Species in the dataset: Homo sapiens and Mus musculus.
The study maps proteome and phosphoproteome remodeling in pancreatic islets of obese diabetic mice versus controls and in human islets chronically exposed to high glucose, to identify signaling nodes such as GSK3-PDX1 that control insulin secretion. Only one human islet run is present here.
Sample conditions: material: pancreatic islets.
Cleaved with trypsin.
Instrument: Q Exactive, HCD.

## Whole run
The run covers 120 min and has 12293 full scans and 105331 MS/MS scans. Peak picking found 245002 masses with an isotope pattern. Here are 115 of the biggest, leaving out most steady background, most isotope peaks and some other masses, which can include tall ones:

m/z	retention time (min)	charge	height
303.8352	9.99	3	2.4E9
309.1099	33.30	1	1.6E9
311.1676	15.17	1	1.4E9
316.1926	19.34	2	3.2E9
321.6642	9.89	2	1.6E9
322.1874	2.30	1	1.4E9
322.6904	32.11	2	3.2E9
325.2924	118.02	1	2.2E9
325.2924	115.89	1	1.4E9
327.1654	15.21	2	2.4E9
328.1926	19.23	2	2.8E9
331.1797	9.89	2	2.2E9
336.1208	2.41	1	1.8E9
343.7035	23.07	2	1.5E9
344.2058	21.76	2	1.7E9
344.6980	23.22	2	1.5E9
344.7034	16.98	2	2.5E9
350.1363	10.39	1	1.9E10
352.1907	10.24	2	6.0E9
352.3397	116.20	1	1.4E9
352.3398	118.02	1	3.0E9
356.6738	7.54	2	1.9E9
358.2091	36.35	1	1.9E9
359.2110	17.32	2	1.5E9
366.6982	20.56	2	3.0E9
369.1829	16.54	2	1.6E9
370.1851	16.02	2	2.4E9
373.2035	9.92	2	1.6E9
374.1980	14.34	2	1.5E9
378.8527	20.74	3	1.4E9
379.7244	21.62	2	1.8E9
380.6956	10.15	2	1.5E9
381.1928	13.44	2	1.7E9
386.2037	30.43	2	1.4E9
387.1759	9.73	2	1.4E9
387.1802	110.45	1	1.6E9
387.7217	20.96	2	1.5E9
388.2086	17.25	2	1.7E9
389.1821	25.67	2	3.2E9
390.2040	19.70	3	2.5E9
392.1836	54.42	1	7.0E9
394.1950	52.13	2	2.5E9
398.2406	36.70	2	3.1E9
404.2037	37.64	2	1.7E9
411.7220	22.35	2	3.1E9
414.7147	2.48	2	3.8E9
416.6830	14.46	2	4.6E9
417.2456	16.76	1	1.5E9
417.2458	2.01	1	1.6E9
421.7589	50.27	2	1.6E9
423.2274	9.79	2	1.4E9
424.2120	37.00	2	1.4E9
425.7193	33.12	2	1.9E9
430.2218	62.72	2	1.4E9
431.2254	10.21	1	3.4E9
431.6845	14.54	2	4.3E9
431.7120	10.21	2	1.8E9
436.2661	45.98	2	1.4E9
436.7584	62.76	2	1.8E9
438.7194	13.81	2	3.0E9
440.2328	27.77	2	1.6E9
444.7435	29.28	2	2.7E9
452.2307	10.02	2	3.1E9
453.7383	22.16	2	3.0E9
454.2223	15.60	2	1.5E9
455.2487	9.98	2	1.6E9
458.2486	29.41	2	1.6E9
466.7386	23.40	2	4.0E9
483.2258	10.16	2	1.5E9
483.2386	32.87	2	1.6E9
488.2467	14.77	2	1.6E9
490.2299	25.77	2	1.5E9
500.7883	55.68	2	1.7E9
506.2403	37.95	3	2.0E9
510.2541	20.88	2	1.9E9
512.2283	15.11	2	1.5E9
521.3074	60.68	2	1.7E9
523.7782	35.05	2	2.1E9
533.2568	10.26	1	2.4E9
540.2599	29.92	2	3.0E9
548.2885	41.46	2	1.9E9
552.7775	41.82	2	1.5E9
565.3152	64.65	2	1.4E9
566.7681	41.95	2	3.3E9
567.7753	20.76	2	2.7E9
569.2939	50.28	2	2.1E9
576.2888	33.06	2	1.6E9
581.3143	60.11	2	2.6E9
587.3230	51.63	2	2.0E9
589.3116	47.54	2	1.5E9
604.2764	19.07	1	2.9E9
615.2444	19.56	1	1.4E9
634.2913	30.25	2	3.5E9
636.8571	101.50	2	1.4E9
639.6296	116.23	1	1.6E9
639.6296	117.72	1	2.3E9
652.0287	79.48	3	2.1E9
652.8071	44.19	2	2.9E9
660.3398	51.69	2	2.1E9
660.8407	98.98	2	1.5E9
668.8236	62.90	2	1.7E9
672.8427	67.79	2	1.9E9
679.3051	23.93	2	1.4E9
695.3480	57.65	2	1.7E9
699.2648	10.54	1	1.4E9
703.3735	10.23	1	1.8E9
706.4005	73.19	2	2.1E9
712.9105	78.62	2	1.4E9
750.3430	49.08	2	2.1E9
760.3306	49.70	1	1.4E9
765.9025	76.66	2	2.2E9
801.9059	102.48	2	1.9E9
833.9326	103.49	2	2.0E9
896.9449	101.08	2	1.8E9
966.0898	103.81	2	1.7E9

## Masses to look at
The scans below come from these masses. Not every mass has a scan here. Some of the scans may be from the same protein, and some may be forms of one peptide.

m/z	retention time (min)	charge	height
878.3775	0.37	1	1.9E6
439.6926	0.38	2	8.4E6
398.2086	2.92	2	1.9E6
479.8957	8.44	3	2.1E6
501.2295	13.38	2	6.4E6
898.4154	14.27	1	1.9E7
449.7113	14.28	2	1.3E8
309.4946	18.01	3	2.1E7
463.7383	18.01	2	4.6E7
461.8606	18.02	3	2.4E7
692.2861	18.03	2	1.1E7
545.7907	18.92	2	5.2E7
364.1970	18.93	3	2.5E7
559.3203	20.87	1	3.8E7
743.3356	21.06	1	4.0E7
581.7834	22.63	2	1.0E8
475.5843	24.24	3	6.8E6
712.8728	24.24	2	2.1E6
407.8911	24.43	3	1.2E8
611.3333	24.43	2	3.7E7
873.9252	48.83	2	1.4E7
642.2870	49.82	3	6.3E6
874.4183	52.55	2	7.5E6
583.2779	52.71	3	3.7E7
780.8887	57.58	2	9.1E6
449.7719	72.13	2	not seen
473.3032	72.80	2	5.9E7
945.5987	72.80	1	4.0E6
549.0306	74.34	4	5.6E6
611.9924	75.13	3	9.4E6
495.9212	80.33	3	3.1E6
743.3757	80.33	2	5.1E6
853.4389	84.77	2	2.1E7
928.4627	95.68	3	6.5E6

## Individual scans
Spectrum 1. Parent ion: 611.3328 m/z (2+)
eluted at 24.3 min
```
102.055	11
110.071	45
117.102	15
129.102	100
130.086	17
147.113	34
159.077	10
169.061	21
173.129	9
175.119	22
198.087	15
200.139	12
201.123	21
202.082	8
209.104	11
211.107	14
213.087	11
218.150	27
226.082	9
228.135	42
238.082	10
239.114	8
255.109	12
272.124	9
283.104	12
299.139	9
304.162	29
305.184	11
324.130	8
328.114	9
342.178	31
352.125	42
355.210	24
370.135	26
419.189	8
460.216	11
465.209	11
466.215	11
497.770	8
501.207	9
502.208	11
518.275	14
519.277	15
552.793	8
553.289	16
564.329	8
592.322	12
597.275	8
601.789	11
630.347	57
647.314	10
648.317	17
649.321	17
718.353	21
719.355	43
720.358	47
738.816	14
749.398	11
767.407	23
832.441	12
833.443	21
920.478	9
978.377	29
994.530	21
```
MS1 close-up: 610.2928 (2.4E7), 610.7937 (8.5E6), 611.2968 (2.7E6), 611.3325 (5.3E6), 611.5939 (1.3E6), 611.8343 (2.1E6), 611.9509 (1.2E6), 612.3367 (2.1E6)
Fragment matches: 147.113 y1, 218.150 y2, 305.184 y3, 630.347 y6, 767.407 y7, 994.530 y9, 497.770 y9++, 228.135 b2, 342.178 b3, 592.322 b5, 129.102 y1-H2O, 130.086 y1-NH3, 201.123 y2-NH3, 749.398 y7-H2O, 552.793 y10-H2O++, 553.289 y10-NH3++, 211.107 b2-NH3, 200.139 a2, 564.329 a5, 102.055 E immonium, 110.071 H immonium
Match: VQNIHPVESAK [high, 99%]
Apparently also in the isolation window: EGGGSLAEYHAK [z=2] - 355.210 y3, 518.275 y4, 647.314 y5, 718.353 y6

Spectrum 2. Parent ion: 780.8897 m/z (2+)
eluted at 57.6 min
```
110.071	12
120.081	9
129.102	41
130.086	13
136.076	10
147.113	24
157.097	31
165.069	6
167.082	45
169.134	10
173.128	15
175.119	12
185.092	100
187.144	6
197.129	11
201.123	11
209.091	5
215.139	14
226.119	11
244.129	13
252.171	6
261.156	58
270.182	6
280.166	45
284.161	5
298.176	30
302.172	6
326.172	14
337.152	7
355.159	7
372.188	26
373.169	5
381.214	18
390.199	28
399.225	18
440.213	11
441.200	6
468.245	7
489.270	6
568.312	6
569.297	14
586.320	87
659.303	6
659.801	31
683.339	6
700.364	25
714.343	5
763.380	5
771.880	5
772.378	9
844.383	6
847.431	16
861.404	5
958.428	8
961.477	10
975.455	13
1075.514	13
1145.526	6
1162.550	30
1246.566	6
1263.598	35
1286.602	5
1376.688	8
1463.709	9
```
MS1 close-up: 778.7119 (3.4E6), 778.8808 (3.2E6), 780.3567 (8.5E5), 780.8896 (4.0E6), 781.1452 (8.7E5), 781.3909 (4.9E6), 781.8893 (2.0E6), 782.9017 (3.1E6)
Fragment matches: 147.113 y1, 261.156 y2, 390.199 y3, 489.270 y4, 586.320 y5, 700.364 y6, 847.431 y7, 961.477 y8, 1075.514 y9, 1162.550 y10, 1263.598 y11, 1376.688 y12, 1463.709 y13, 185.092 b2, 298.176 b3, 399.225 b4, 714.343 b7, 861.404 b8, 975.455 b9, 129.102 y1-H2O, 130.086 y1-NH3, 244.129 y2-NH3, 372.188 y3-H2O, 373.169 y3-NH3, 568.312 y5-H2O, 569.297 y5-NH3, 683.339 y6-NH3, 1145.526 y10-NH3, 1246.566 y11-NH3, 167.082 b2-H2O, 280.166 b3-H2O, 381.214 b4-H2O, 468.245 b5-H2O, 844.383 b8-NH3, 958.428 b9-NH3, 157.097 a2, 270.182 a3, 771.880 precursor-H2O++, 772.378 precursor-NH3++, 169.134 internal-PV-CO, 173.128 internal-SI-CO, 187.144 internal-IT-CO, 197.129 internal-PV, 201.123 internal-SI, 215.139 internal-IT, 284.161 internal-SIT-H2O, 302.172 internal-SIT, 326.172 internal-PVE, 440.213 internal-NPVE, 120.081 F immonium
Match: PSITSNNFNPVENK [high, 99%]

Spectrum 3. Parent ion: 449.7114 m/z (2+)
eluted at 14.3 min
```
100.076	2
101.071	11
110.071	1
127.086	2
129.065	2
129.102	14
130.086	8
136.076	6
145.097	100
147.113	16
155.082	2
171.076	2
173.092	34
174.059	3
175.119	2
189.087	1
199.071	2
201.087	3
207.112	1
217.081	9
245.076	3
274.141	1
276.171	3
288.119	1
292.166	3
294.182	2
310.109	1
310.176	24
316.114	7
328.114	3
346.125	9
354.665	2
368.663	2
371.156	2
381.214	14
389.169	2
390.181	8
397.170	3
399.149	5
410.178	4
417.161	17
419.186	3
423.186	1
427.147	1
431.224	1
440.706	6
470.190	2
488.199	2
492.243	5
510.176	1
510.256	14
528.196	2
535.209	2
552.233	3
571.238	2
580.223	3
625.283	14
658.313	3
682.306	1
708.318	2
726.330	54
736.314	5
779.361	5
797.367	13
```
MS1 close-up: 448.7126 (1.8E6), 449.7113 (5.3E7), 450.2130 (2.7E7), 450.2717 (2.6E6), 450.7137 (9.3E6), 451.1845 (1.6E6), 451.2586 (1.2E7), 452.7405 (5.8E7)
Fragment matches: 147.113 y1, 310.176 y2, 381.214 y3, 510.256 y4, 625.283 y5, 726.330 y6, 797.367 y7, 173.092 b2, 274.141 b3, 389.169 b4, 129.102 y1-H2O, 130.086 y1-NH3, 292.166 y2-H2O, 492.243 y4-H2O, 708.318 y6-H2O, 354.665 y6-H2O++, 779.361 y7-H2O, 390.181 y7-H2O++, 155.082 b2-H2O, 371.156 b4-H2O, 571.238 b6-H2O, 145.097 a2, 440.706 precursor-H2O++, 189.087 internal-TD-CO, 199.071 internal-TD-H2O, 201.087 internal-EA, 217.081 internal-TD, 245.076 internal-DE, 288.119 internal-ATD, 316.114 internal-DEA, 328.114 internal-TDE-H2O, 346.125 internal-TDE, 417.161 internal-ATDE, 136.076 Y immonium
Match: TATDEAYK [high, 99%]

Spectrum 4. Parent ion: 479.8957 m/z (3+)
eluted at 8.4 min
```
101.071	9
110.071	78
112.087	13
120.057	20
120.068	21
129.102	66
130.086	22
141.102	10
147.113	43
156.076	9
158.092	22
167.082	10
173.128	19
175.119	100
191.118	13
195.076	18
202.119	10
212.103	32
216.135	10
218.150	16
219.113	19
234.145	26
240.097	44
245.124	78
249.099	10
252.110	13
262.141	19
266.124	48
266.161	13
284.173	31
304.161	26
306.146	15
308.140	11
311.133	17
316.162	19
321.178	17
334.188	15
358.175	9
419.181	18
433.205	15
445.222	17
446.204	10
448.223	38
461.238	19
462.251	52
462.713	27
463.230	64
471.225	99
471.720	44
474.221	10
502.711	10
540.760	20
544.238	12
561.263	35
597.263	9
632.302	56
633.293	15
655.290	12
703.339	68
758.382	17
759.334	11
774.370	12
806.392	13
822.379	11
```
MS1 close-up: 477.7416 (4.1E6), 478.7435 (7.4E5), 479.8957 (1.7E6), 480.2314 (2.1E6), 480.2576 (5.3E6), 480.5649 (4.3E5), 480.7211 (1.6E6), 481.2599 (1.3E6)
Fragment matches: 147.113 y1, 234.145 y2, 321.178 y3, 806.392 y7, 540.760 y9++, 655.290 y11++, 358.175 b3, 632.302 b5, 502.711 b8++, 129.102 y1-H2O, 130.086 y1-NH3, 216.135 y2-H2O, 463.230 y8-H2O++, 308.140 b5-NH3++, 474.221 precursor-NH3+++, 110.071 H immonium
Match: KNN(deam)HHEENISSK [low, 60%]; else KN(deam)NHHEENISSK [low, 40%]

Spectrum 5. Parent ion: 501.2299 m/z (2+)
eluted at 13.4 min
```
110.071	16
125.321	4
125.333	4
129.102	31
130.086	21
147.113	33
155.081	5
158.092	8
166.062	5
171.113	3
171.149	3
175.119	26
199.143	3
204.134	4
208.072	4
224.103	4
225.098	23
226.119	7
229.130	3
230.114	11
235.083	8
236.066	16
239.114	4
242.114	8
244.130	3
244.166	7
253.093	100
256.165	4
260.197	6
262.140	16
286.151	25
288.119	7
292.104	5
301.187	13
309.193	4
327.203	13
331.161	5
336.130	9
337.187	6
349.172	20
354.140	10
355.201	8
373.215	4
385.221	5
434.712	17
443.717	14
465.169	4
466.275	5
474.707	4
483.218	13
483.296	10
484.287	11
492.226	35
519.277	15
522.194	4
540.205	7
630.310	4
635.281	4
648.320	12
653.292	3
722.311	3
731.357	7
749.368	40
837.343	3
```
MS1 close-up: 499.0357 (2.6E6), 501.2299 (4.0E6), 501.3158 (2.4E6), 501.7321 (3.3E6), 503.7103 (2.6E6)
Fragment matches: 147.113 y1, 262.140 y2, 349.172 y3, 519.277 y5, 648.320 y6, 749.368 y7, 443.717 y8++, 253.093 b2, 354.140 b3, 540.205 b5, 653.292 b6, 129.102 y1-H2O, 130.086 y1-NH3, 244.130 y2-H2O, 331.161 y3-H2O, 630.310 y6-H2O, 731.357 y7-H2O, 434.712 y8-H2O++, 235.083 b2-H2O, 336.130 b3-H2O, 465.169 b4-H2O, 522.194 b5-H2O, 635.281 b6-H2O, 722.311 b7-H2O, 837.343 b8-H2O, 225.098 a2, 492.226 precursor-H2O++, 171.113 internal-GL, 239.114 internal-HT, 288.119 internal-TEG, 110.071 H immonium
Match: DHTEGLSDK [high, 99%]

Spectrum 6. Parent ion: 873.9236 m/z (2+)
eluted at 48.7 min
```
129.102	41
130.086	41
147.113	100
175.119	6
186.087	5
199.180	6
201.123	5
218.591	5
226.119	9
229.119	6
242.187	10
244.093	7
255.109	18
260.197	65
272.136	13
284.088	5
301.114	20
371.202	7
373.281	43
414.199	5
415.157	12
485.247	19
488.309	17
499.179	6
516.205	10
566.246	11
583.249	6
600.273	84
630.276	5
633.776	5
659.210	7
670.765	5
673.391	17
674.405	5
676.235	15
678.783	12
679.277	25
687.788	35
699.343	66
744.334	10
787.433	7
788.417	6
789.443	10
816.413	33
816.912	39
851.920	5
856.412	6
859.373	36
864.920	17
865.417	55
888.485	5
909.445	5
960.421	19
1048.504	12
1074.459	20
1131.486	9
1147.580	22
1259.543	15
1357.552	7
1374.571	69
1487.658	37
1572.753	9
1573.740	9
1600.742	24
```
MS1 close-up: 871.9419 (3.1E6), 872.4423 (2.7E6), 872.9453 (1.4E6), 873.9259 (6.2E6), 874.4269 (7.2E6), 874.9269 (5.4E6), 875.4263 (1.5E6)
Fragment matches: 147.113 y1, 260.197 y2, 373.281 y3, 488.309 y4, 673.391 y6, 787.433 y7, 888.485 y8, 1048.504 y9, 1147.580 y10, 816.413 y14++, 272.136 b2, 371.202 b3, 485.247 b4, 600.273 b5, 699.343 b6, 859.373 b7, 960.421 b8, 1074.459 b9, 1131.486 b10, 566.246 b10++, 1259.543 b11, 630.276 b11++, 1374.571 b12, 687.788 b12++, 1487.658 b13, 744.334 b13++, 1600.742 b14, 129.102 y1-H2O, 130.086 y1-NH3, 242.187 y2-H2O, 255.109 b2-NH3, 583.249 b5-NH3, 1357.552 b12-NH3, 678.783 b12-H2O++, 679.277 b12-NH3++, 1572.753 a14, 864.920 precursor-H2O++, 865.417 precursor-NH3++, 186.087 internal-GQ, 201.123 internal-DL-CO, 229.119 internal-DL, 244.093 internal-QD, 301.114 internal-GQD, 414.199 internal-GQDL, 415.157 internal-NGQD, 816.912 y14++ isotope
Match: DRVNDVC(cam)TNGQDLIK [high, 99%]

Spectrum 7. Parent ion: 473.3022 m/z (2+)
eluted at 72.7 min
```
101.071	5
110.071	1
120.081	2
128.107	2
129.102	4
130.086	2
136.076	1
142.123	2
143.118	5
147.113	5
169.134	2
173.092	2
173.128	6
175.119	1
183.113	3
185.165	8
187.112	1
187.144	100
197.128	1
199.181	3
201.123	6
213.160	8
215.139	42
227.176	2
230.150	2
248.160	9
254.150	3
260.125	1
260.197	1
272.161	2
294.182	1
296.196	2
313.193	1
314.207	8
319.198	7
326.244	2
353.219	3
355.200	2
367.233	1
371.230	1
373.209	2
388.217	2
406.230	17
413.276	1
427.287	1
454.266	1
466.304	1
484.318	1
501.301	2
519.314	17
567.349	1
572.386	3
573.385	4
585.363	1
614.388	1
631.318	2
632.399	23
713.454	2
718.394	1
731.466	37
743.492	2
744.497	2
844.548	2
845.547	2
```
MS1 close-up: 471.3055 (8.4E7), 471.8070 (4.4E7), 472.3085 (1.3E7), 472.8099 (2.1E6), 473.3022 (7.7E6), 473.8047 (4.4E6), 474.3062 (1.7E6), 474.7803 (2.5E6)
Fragment matches: 147.113 y1, 248.160 y2, 319.198 y3, 406.230 y4, 519.314 y5, 632.399 y6, 731.466 y7, 844.548 y8, 215.139 b2, 314.207 b3, 427.287 b4, 129.102 y1-H2O, 130.086 y1-NH3, 230.150 y2-H2O, 388.217 y4-H2O, 501.301 y5-H2O, 614.388 y6-H2O, 713.454 y7-H2O, 197.128 b2-H2O, 296.196 b3-H2O, 187.144 a2, 173.092 internal-AT, 173.128 internal-LS-CO, 183.113 internal-LS-H2O, 185.165 internal-LV-CO, 199.181 internal-LL-CO, 201.123 internal-LS, 213.160 internal-LV, 227.176 internal-LL, 254.150 internal-LSA-H2O, 260.125 internal-SAT, 272.161 internal-LSA, 326.244 internal-LVL, 373.209 internal-LSAT, 413.276 internal-VLLS, 845.547 y8 isotope
Match: TLVLLSATK [high, 99%]

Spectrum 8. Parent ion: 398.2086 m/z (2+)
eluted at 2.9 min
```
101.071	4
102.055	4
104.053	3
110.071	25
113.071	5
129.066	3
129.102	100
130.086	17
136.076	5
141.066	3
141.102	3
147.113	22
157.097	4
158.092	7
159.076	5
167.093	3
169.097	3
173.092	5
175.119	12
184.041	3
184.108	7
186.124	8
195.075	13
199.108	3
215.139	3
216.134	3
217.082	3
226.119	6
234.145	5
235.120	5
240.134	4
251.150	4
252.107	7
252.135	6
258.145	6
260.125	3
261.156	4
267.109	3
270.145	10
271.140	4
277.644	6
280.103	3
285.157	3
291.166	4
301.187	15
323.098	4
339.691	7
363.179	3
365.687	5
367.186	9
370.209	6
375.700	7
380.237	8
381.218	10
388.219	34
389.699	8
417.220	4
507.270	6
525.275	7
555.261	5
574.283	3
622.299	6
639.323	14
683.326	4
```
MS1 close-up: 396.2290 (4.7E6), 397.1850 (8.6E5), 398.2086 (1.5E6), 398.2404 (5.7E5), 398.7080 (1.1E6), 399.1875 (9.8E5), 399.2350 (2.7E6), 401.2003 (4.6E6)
Fragment matches: 147.113 y1, 234.145 y2, 291.166 y3, 388.219 y4, 525.275 y5, 639.323 y6, 157.097 b1, 271.140 b2, 130.086 y1-NH3, 216.134 y2-H2O, 370.209 y4-H2O, 507.270 y5-H2O, 622.299 y6-NH3, 129.102 a1, 389.699 precursor-NH3++, 235.120 internal-HP, 252.107 internal-NH, 110.071 H immonium
Match: (cam)-VNHPGSK [fairly high, 90%]

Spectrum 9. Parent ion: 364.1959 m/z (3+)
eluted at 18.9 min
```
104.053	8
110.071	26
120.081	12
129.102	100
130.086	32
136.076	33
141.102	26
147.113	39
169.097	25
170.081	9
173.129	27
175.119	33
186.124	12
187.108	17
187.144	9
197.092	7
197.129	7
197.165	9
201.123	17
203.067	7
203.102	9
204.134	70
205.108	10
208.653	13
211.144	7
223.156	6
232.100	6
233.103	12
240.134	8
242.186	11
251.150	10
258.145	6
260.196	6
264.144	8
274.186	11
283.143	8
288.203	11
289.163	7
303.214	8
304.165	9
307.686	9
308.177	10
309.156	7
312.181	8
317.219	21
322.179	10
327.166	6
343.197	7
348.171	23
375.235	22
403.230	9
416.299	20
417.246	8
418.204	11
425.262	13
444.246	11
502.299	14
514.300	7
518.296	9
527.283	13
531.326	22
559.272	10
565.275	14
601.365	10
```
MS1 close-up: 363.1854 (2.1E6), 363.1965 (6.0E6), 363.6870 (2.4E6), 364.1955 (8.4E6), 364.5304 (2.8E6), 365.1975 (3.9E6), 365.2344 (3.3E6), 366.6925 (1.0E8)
Fragment matches: 147.113 y1, 204.134 y2, 317.219 y3, 242.186 b2, 444.246 b4, 559.272 b5, 129.102 y1-H2O, 130.086 y1-NH3, 186.124 y2-H2O, 187.108 y2-NH3, 201.123 y4-NH3++, 514.300 y5-H2O, 258.145 y5-NH3++
Match: KLSDDNTIGK [high, 99%]

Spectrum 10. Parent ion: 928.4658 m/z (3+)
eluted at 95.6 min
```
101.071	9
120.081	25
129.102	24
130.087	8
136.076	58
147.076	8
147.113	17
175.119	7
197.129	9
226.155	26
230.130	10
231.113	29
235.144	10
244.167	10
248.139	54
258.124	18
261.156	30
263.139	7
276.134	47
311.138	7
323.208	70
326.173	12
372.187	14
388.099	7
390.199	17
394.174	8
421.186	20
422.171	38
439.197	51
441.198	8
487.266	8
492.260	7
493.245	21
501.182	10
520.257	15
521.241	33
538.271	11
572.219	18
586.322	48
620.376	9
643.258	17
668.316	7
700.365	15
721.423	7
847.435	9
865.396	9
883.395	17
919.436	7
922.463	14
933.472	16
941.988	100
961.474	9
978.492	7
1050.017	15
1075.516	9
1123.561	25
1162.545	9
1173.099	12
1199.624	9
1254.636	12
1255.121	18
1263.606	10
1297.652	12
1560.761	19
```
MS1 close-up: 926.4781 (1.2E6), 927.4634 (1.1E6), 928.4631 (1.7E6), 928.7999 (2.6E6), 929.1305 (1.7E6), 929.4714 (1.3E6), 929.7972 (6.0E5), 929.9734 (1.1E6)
Compared with scan 2, this peptide measures about 1222.61 Da heavier. Recurring here: that scan's y3, y5, y6, y7, y8, y9, y10 and y11.
Fragment matches: 147.113 y1, 261.156 y2, 390.199 y3, 586.322 y5, 700.365 y6, 847.435 y7, 961.474 y8, 1075.516 y9, 1162.545 y10, 1263.606 y11, 1560.761 y14, 941.988 y17++, 1050.017 y19++, 1123.561 y20++, 1173.099 y21++, 1254.636 y22++, 276.134 b2, 439.197 b3, 538.271 b4, 129.102 y1-H2O, 130.087 y1-NH3, 372.187 y3-H2O, 933.472 y17-NH3++, 258.124 b2-H2O, 421.186 b3-H2O, 422.171 b3-NH3, 520.257 b4-H2O, 521.241 b4-NH3, 668.316 b5-NH3, 883.395 b7-H2O, 101.071 a1, 248.139 a2, 922.463 precursor-H2O+++, 197.129 internal-PV, 226.155 internal-PK, 235.144 internal-YV-CO, 263.139 internal-YV, 311.138 internal-FY, 323.208 internal-PPK, 326.173 internal-PVE, 620.376 internal-PPKPSI, 120.081 F immonium, 136.076 Y immonium
Match: QFYVFSEPPKPSITSNNFNPVENK [high, 99%]

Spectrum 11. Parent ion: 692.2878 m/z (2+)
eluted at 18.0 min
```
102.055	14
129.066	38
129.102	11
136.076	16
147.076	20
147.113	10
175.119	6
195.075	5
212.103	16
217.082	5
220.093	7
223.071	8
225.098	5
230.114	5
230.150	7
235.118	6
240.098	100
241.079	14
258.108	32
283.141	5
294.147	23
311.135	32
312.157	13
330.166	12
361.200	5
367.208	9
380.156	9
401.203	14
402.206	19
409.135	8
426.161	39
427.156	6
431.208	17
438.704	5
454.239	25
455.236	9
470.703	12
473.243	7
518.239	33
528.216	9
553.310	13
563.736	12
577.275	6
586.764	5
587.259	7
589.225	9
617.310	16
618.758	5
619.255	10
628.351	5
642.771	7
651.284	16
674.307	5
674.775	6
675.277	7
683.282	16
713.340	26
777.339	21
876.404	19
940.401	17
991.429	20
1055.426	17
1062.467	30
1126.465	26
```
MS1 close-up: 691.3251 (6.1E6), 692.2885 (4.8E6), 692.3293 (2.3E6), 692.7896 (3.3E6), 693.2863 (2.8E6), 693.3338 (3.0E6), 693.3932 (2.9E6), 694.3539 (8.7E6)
Fragment matches: 147.113 y1, 294.147 y2, 431.208 y3, 518.239 y4, 617.310 y5, 777.339 y6, 940.401 y7, 470.703 y7++, 1055.426 y8, 528.216 y8++, 1126.465 y9, 563.736 y9++, 258.108 b2, 129.102 y1-H2O, 230.150 y2-CH4SO, 367.208 y3-CH4SO, 454.239 y4-CH4SO, 553.310 y5-CH4SO, 713.340 y6-CH4SO, 876.404 y7-CH4SO, 438.704 y7-CH4SO++, 991.429 y8-CH4SO, 1062.467 y9-CH4SO, 618.758 y10-H2O++, 619.255 y10-NH3++, 240.098 b2-H2O, 241.079 b2-NH3, 311.135 b3-H2O, 426.161 b4-H2O, 589.225 b5-H2O, 102.055 a1, 230.114 a2, 683.282 precursor-H2O++, 225.098 internal-SH, 136.076 Y immonium
Match: EQADYC(cam)VSHM(ox)K [high, 99%]

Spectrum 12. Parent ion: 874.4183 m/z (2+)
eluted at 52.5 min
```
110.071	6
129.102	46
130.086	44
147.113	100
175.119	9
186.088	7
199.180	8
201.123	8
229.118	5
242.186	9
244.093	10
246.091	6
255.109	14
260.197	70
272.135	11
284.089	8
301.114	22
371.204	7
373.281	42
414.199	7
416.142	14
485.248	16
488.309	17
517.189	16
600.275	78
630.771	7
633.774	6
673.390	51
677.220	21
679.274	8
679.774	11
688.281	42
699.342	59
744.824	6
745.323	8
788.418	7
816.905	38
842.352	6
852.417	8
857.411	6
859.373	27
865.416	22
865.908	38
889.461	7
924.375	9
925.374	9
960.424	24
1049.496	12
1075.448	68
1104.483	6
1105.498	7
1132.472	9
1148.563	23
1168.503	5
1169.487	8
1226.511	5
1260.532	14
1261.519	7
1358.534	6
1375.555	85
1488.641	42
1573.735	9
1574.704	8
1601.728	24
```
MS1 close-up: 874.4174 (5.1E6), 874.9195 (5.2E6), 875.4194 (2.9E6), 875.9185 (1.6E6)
Compared with scan 6, this peptide measures about 0.99 Da heavier. The peaks in common include scan 6's b6, b7, b8, y1, y2, y3, y4 and y6. Moved by the same mass, divided by the ion's charge: scan 6's b9 to 1075.448, b10 to 1132.472, b11 to 1260.532, b11++ to 630.771, b12 to 1375.555.
Fragment matches: 147.113 y1, 260.197 y2, 373.281 y3, 488.309 y4, 673.390 y6, 788.418 y7, 889.461 y8, 1049.496 y9, 1148.563 y10, 816.905 y14++, 272.135 b2, 371.204 b3, 485.248 b4, 600.275 b5, 699.342 b6, 859.373 b7, 960.424 b8, 1075.448 b9, 1132.472 b10, 1260.532 b11, 630.771 b11++, 1375.555 b12, 688.281 b12++, 1488.641 b13, 744.824 b13++, 1601.728 b14, 129.102 y1-H2O, 130.086 y1-NH3, 242.186 y2-H2O, 255.109 b2-NH3, 842.352 b7-NH3, 1358.534 b12-NH3, 679.274 b12-H2O++, 679.774 b12-NH3++, 1104.483 a10, 1573.735 a14, 865.416 precursor-H2O++, 865.908 precursor-NH3++, 186.088 internal-GQ, 201.123 internal-DL-CO, 229.118 internal-DL, 244.093 internal-QD, 301.114 internal-N(deam)GQ, 414.199 internal-GQDL, 416.142 internal-N(deam)GQD, 745.323 b13++ isotope
Match: DRVNDVC(cam)TN(deam)GQDLIK [high, 99%]

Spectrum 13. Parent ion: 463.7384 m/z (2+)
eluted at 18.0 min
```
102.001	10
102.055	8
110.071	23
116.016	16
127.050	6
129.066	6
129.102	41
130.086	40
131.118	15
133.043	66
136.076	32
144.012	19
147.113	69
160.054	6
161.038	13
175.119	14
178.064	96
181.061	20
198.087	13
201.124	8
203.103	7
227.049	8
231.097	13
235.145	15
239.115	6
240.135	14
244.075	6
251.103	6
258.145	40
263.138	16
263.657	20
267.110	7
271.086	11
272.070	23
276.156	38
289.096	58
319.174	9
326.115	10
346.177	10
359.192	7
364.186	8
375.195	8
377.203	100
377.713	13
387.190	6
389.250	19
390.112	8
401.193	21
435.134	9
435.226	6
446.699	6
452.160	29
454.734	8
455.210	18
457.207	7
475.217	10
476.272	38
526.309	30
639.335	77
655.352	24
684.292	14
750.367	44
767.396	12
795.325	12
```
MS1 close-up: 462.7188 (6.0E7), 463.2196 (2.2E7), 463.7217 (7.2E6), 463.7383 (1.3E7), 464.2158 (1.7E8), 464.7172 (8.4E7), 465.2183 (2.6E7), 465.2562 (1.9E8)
Fragment matches: 175.119 y1, 389.250 y3, 526.309 y4, 263.657 y4++, 655.352 y5, 377.713 y6++, 435.226 y7++, 319.174 y5-H2O++, 454.734 precursor-H2O++, 102.055 E immonium, 110.071 H immonium
Match: GDVEHTIR [fairly high, 90%]
Apparently also in the isolation window: C(cam)QYVTEK [z=2] - 147.113 y1, 276.156 y2, 289.096 b2, 377.203 y3, 452.160 b3, 476.272 y4, 639.335 y5, 767.396 y6

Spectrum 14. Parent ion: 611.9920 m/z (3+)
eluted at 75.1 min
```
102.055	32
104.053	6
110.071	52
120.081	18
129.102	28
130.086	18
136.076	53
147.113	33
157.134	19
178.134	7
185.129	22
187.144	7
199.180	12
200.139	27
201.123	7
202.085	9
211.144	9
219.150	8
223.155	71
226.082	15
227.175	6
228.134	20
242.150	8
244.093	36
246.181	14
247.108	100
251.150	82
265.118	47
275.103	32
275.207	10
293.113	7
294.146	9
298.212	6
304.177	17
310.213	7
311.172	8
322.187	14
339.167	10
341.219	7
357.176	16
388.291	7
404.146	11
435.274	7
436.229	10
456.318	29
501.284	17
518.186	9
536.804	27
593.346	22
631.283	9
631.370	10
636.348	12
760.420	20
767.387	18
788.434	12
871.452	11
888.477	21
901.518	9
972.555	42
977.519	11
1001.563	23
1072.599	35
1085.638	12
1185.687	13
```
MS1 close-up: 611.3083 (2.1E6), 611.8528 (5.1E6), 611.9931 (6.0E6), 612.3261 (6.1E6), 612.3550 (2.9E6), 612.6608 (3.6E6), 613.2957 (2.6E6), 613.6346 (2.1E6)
Fragment matches: 147.113 y1, 275.207 y2, 388.291 y3, 760.420 y6, 888.477 y7, 1001.563 y8, 501.284 y8++, 1072.599 y9, 536.804 y9++, 1185.687 y10, 593.346 y10++, 293.113 b2, 129.102 y1-H2O, 130.086 y1-NH3, 871.452 y7-NH3, 436.229 y7-NH3++, 275.103 b2-H2O, 404.146 b3-H2O, 518.186 b4-H2O, 102.055 a1, 265.118 a2, 298.212 internal-IIA, 339.167 internal-ENI-H2O, 341.219 internal-NII, 357.176 internal-ENI, 136.076 Y immonium
Match: EYENIIALQENELKK [high, 99%]
Apparently also in the isolation window: HLAISNMPLVK [z=2] - 246.181 y2, 251.150 b2, 322.187 b3, 435.274 b4, 456.318 y4, 636.348 b6, 767.387 b7, 788.434 y7, 901.518 y8, 972.555 y9, 977.519 b9, 1085.638 y10

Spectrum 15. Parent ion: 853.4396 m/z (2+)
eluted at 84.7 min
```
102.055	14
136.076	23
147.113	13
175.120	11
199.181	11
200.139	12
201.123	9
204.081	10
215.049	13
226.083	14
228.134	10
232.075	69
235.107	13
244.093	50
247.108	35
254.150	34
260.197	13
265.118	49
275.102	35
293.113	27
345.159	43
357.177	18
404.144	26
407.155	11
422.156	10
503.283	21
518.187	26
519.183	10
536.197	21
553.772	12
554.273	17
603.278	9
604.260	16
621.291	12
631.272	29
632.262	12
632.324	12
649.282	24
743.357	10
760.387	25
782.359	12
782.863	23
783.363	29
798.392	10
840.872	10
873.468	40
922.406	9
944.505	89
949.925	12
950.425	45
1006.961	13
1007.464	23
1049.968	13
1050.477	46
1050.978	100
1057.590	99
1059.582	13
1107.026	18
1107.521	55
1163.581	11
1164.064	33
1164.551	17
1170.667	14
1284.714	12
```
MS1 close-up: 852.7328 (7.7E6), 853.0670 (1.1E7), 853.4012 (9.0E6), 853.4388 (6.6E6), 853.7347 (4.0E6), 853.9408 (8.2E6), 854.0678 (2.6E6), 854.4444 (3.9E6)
Relative to scan 14, this peptide measures about 128.09 Da lighter. The peaks in common include that scan's b2 and y1. Shifted by that mass: scan 14's y3 to 260.197 (y2 here), y6 to 632.324 (y5 here), y7 to 760.387 (y6 here), y8 to 873.468 (y7 here), y9 to 944.505 (y8 here).
Fragment matches: 147.113 y1, 260.197 y2, 503.283 y4, 632.324 y5, 760.387 y6, 873.468 y7, 944.505 y8, 1057.590 y9, 1170.667 y10, 1284.714 y11, 293.113 b2, 422.156 b3, 536.197 b4, 649.282 b5, 743.357 y6-NH3, 275.102 b2-H2O, 404.144 b3-H2O, 518.187 b4-H2O, 631.272 b5-H2O, 632.262 b5-NH3, 102.055 a1, 265.118 a2, 621.291 a5, 200.139 internal-NI-CO, 226.083 internal-EN-H2O, 228.134 internal-NI, 244.093 internal-EN, 357.177 internal-ENI, 407.155 internal-YEN, 136.076 Y immonium
Match: EYENIIALQENELK [high, 99%]

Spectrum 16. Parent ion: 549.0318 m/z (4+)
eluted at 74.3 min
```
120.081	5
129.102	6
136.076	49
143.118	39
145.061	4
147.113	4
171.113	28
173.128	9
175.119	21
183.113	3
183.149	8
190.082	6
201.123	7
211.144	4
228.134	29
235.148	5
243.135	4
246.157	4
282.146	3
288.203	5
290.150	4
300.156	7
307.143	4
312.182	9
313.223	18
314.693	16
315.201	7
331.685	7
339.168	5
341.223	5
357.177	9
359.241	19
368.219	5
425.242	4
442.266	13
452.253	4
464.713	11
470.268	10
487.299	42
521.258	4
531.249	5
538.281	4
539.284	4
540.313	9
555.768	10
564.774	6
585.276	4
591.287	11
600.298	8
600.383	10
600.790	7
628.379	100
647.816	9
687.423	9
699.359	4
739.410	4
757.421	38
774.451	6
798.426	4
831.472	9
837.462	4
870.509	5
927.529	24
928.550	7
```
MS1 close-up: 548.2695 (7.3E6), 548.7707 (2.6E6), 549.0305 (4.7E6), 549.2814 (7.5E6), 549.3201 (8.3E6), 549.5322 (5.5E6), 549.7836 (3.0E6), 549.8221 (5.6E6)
Fragment matches: 175.119 y1, 288.203 y2, 359.241 y3, 487.299 y4, 600.383 y5, 687.423 y6, 774.451 y7, 831.472 y8, 464.713 b8++, 521.258 b9++, 564.774 b10++, 600.298 b11++, 470.268 y4-NH3, 757.421 y7-NH3, 555.768 b10-H2O++, 591.287 b11-H2O++, 136.076 Y immonium
Match: KHEALM(ox)SDLSAYGSSIQALR [high, 99%]
Apparently also in the isolation window: GLGLEPTALAR [z=2] - 171.113 b2, 228.134 b3, 246.157 y2, 628.379 y6, 870.509 y8, 927.529 y9

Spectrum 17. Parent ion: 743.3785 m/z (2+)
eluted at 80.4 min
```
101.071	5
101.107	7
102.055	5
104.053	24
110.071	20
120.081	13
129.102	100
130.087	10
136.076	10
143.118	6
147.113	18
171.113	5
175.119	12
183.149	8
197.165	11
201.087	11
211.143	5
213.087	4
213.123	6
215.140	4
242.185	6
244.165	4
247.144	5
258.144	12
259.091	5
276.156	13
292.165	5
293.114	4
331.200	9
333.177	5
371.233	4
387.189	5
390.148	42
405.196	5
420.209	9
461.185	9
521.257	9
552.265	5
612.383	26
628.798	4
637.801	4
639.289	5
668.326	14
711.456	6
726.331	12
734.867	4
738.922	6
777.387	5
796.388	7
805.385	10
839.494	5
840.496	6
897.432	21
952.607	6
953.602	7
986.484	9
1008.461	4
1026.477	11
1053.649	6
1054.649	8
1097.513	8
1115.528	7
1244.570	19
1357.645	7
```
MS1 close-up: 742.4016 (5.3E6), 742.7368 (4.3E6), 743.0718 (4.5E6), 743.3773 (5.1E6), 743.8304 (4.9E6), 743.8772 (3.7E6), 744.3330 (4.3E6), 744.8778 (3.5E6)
Fragment matches: 147.113 y1, 276.156 y2, 405.196 y3, 552.265 y4, 639.289 y5, 726.331 y6, 420.209 y7++, 986.484 y8, 1115.528 y9, 1244.570 y10, 1357.645 y11, 242.185 b2, 371.233 b3, 129.102 y1-H2O, 130.087 y1-NH3, 258.144 y2-H2O, 387.189 y3-H2O, 1097.513 y9-H2O, 101.107 a1, 734.867 precursor-NH3++, 102.055 E immonium, 120.081 F immonium
Match: KIEEFLSSFEEK [high, 99%]

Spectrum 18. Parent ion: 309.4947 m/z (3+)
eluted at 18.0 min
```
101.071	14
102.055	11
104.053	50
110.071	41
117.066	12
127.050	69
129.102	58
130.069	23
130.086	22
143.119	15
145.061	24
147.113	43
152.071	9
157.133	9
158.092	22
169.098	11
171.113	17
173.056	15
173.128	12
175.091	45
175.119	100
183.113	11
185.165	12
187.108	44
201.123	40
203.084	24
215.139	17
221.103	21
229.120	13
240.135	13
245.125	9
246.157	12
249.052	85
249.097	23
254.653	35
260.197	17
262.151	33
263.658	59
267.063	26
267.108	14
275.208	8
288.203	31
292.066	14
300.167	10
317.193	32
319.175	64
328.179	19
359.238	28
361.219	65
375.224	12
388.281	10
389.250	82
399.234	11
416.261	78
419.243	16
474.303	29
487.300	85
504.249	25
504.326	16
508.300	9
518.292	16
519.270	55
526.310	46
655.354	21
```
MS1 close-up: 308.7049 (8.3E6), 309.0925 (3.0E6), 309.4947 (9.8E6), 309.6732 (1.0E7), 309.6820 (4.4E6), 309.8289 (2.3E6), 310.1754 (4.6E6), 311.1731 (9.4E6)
The same neutral mass as scan 13, in a different charge state and at about the same time. Shared peaks include that scan's y1, y3, y4, y4++ and y5.
Fragment matches: 175.119 y1, 288.203 y2, 389.250 y3, 526.310 y4, 263.658 y4++, 655.354 y5, 328.179 y5++, 173.056 b2, 158.092 y1-NH3, 508.300 y4-H2O, 254.653 y4-H2O++, 319.175 y5-H2O++, 145.061 a2, 102.055 E immonium, 110.071 H immonium
Match: GDVEHTIR [high, 99%]

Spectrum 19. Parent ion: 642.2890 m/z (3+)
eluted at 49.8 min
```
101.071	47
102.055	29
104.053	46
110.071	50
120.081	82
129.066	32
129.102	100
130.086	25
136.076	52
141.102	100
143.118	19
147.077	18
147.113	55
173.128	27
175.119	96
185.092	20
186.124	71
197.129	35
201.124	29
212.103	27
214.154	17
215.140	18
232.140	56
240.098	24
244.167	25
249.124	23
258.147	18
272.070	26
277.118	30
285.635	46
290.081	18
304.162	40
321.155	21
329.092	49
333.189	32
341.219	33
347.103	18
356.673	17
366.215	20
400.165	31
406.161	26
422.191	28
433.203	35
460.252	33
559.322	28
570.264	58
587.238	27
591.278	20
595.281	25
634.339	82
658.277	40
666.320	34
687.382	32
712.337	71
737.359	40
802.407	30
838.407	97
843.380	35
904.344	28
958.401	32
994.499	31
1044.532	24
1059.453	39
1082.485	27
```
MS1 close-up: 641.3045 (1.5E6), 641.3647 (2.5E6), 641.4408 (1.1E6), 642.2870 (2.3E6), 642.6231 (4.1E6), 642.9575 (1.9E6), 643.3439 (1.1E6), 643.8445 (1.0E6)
Fragment matches: 175.119 y1, 304.162 y2, 433.203 y3, 570.264 y4, 285.635 y4++, 321.155 y5++, 712.337 y6, 356.673 y6++, 843.380 y7, 422.191 y7++, 958.401 y8, 1059.453 y9, 186.124 b1, 333.189 b2, 591.278 b4, 1082.485 b8, 406.161 internal-FEE, 101.071 Q immonium, 102.055 E immonium, 104.053 M immonium, 110.071 H immonium, 120.081 F immonium
Match: (cam)-KFEEFQTDMAAHEER [medium, 80%]

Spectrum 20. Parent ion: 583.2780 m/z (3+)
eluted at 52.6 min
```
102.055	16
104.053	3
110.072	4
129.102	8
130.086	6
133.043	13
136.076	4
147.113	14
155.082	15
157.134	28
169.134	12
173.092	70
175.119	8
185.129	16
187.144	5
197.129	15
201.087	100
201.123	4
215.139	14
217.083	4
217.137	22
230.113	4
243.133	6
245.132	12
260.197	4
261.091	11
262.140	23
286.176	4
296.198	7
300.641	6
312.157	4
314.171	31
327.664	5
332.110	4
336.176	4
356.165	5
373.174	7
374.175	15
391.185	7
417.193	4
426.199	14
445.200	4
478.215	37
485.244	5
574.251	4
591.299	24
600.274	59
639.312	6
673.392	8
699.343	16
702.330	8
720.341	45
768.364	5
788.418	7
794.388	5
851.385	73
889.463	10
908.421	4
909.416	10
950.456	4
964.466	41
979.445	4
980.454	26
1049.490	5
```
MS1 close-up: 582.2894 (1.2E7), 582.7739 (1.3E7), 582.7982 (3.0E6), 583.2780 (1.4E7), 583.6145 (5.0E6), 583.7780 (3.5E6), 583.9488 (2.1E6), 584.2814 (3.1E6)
Same neutral mass as scan 12, in a different charge state and at about the same time. Shared peaks include that scan's b5, b6, y1, y2, y6, y7, y8 and y9.
Fragment matches: 147.113 y1, 260.197 y2, 187.144 y3++, 673.392 y6, 788.418 y7, 889.463 y8, 1049.490 y9, 485.244 b4, 600.274 b5, 300.641 b5++, 699.343 b6, 129.102 y1-H2O, 130.086 y1-NH3, 133.043 C(cam) immonium
Match: DRVNDVC(cam)TN(deam)GQDLIK [fairly high, 90%]

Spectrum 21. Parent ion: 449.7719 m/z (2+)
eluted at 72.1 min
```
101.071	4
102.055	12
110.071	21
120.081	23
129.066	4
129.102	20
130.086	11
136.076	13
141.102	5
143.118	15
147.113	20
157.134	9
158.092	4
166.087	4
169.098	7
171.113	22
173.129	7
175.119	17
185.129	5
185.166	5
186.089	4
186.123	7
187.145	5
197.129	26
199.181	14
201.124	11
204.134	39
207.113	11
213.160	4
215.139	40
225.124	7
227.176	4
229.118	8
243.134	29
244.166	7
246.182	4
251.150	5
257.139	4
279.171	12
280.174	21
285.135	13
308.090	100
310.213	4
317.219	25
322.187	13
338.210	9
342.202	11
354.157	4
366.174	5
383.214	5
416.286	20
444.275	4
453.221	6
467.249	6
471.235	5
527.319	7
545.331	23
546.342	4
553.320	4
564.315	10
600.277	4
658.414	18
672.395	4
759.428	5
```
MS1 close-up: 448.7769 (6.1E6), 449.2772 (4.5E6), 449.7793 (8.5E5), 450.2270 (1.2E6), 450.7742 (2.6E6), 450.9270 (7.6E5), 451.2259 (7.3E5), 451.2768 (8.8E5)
Fragment matches: -
Match: no reliable match

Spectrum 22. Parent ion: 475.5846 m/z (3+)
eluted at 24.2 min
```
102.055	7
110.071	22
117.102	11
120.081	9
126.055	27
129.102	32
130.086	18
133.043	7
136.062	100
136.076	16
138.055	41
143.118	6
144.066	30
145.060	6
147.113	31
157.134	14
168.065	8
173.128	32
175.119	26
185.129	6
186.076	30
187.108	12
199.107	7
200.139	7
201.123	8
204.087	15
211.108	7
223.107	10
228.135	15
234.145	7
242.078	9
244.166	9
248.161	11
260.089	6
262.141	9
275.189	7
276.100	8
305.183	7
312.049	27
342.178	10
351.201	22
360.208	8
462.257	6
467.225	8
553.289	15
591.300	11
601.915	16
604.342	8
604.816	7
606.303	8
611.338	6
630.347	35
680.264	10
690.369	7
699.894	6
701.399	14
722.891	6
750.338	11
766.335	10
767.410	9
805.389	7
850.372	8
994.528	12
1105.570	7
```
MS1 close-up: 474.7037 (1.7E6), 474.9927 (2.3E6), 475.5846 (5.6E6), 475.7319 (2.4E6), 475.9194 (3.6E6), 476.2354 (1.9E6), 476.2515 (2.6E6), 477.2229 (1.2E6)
Fragment matches: 147.113 y1, 305.183 y3, 630.347 y6, 767.410 y7, 994.528 y9, 228.135 b2, 342.178 b3, 129.102 y1-H2O, 130.086 y1-NH3, 201.123 y2-NH3, 1105.570 y10-NH3, 553.289 y10-NH3++, 211.108 b2-NH3, 200.139 a2, 138.055 oxonium HexNAc fragment, 144.066 oxonium HexNAc fragment, 168.065 oxonium HexNAc-2H2O, 186.076 oxonium HexNAc-H2O, 204.087 oxonium HexNAc, 611.338 Y0++, 102.055 E immonium, 110.071 H immonium
Match: VQNIHPVES(O-HexNAc1)AK [fairly high, 90%]

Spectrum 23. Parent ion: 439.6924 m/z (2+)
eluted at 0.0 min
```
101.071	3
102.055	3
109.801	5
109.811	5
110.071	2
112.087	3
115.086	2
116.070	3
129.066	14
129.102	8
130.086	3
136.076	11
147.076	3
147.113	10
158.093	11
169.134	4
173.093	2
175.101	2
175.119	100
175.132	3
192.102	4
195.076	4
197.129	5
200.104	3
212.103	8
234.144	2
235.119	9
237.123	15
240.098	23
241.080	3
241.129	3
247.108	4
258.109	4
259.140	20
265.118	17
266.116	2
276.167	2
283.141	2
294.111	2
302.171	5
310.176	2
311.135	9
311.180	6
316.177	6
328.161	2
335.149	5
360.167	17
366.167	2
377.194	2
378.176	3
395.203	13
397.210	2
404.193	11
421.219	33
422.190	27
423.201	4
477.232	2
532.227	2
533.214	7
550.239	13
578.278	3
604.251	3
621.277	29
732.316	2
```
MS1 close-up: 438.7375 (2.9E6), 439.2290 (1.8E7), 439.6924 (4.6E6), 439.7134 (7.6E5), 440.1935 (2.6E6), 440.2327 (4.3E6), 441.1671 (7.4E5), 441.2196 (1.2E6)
Fragment matches: 175.119 y1, 335.149 y2, 550.239 y4, 621.277 y5, 258.109 b2, 158.093 y1-NH3, 532.227 y4-H2O, 533.214 y4-NH3, 604.251 y5-NH3, 732.316 y6-NH3, 366.167 y6-H2O++, 240.098 b2-H2O, 241.080 b2-NH3, 311.135 b3-H2O, 102.055 a1, 200.104 internal-QA, 328.161 internal-QAQ, 101.071 Q immonium, 112.087 R-NH3 immonium
Match: EQAQSC(cam)R [fairly high, 90%]

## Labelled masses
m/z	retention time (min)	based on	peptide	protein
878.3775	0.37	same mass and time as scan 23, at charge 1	EQAQSC(cam)R	SPTAN1
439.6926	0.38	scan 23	EQAQSC(cam)R	SPTAN1
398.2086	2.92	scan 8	(cam)-VNHPGSK	NUCB2
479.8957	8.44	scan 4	KNN(deam)HHEENISSK (site uncertain)	SPTAN1
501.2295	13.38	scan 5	DHTEGLSDK	MMAA
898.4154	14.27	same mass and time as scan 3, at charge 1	TATDEAYK	SPTAN1
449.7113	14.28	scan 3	TATDEAYK	SPTAN1
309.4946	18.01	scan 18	GDVEHTIR	GMPR2
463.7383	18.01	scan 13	GDVEHTIR	GMPR2
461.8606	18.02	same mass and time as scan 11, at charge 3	EQADYC(cam)VSHM(ox)K	SPTAN1
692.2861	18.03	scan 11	EQADYC(cam)VSHM(ox)K	SPTAN1
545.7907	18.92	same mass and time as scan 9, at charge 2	KLSDDNTIGK	SPTAN1
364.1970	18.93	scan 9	KLSDDNTIGK	SPTAN1
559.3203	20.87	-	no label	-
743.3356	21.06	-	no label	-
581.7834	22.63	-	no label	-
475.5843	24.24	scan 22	VQNIHPVES(O-HexNAc1)AK	NUCB2
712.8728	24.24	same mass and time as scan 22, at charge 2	VQNIHPVES(O-HexNAc1)AK	NUCB2
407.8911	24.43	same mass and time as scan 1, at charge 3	VQNIHPVESAK	NUCB2
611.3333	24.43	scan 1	VQNIHPVESAK	NUCB2
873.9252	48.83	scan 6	DRVNDVC(cam)TNGQDLIK	SPTAN1
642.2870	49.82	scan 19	(cam)-KFEEFQTDMAAHEER (uncertain)	SPTAN1, if the peptide is right
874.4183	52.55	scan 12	DRVNDVC(cam)TN(deam)GQDLIK	SPTAN1
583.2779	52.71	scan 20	DRVNDVC(cam)TN(deam)GQDLIK	SPTAN1
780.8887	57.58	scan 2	PSITSNNFNPVENK	CEACAM7
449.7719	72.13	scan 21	no label	-
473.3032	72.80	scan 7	TLVLLSATK	CEACAM7
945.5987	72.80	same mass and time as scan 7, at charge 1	TLVLLSATK	CEACAM7
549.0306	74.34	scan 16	KHEALM(ox)SDLSAYGSSIQALR	SPTAN1
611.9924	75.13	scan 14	EYENIIALQENELKK	NUCB2
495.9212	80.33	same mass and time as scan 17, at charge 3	KIEEFLSSFEEK	NRDC
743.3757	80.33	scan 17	KIEEFLSSFEEK	NRDC
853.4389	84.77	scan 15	EYENIIALQENELK	NUCB2
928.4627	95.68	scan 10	QFYVFSEPPKPSITSNNFNPVENK	CEACAM7

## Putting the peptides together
- Scans 1, 8, 14, 15 and 22: 4 peptides of Nucleobindin-2 (NUCB2, P80303). These scans cover residues 34-44, 220-226 and 349-363 of its 420 residues.
- Scans 2, 7 and 10: 3 peptides of Cell adhesion molecule CEACAM7 (CEACAM7, Q14002). These scans cover residues 138-161 and 200-208 of its 265 residues.
- Scans 3, 4, 6, 9, 11, 12, 16, 20 and 23: 7 peptides of Spectrin alpha chain, non-erythrocytic 1 (SPTAN1, Q13813). These scans cover residues 595-602, 931-957, 1829-1838, 1924-1950 and 2436-2446 of its 2472 residues. Scan 19 may belong here too.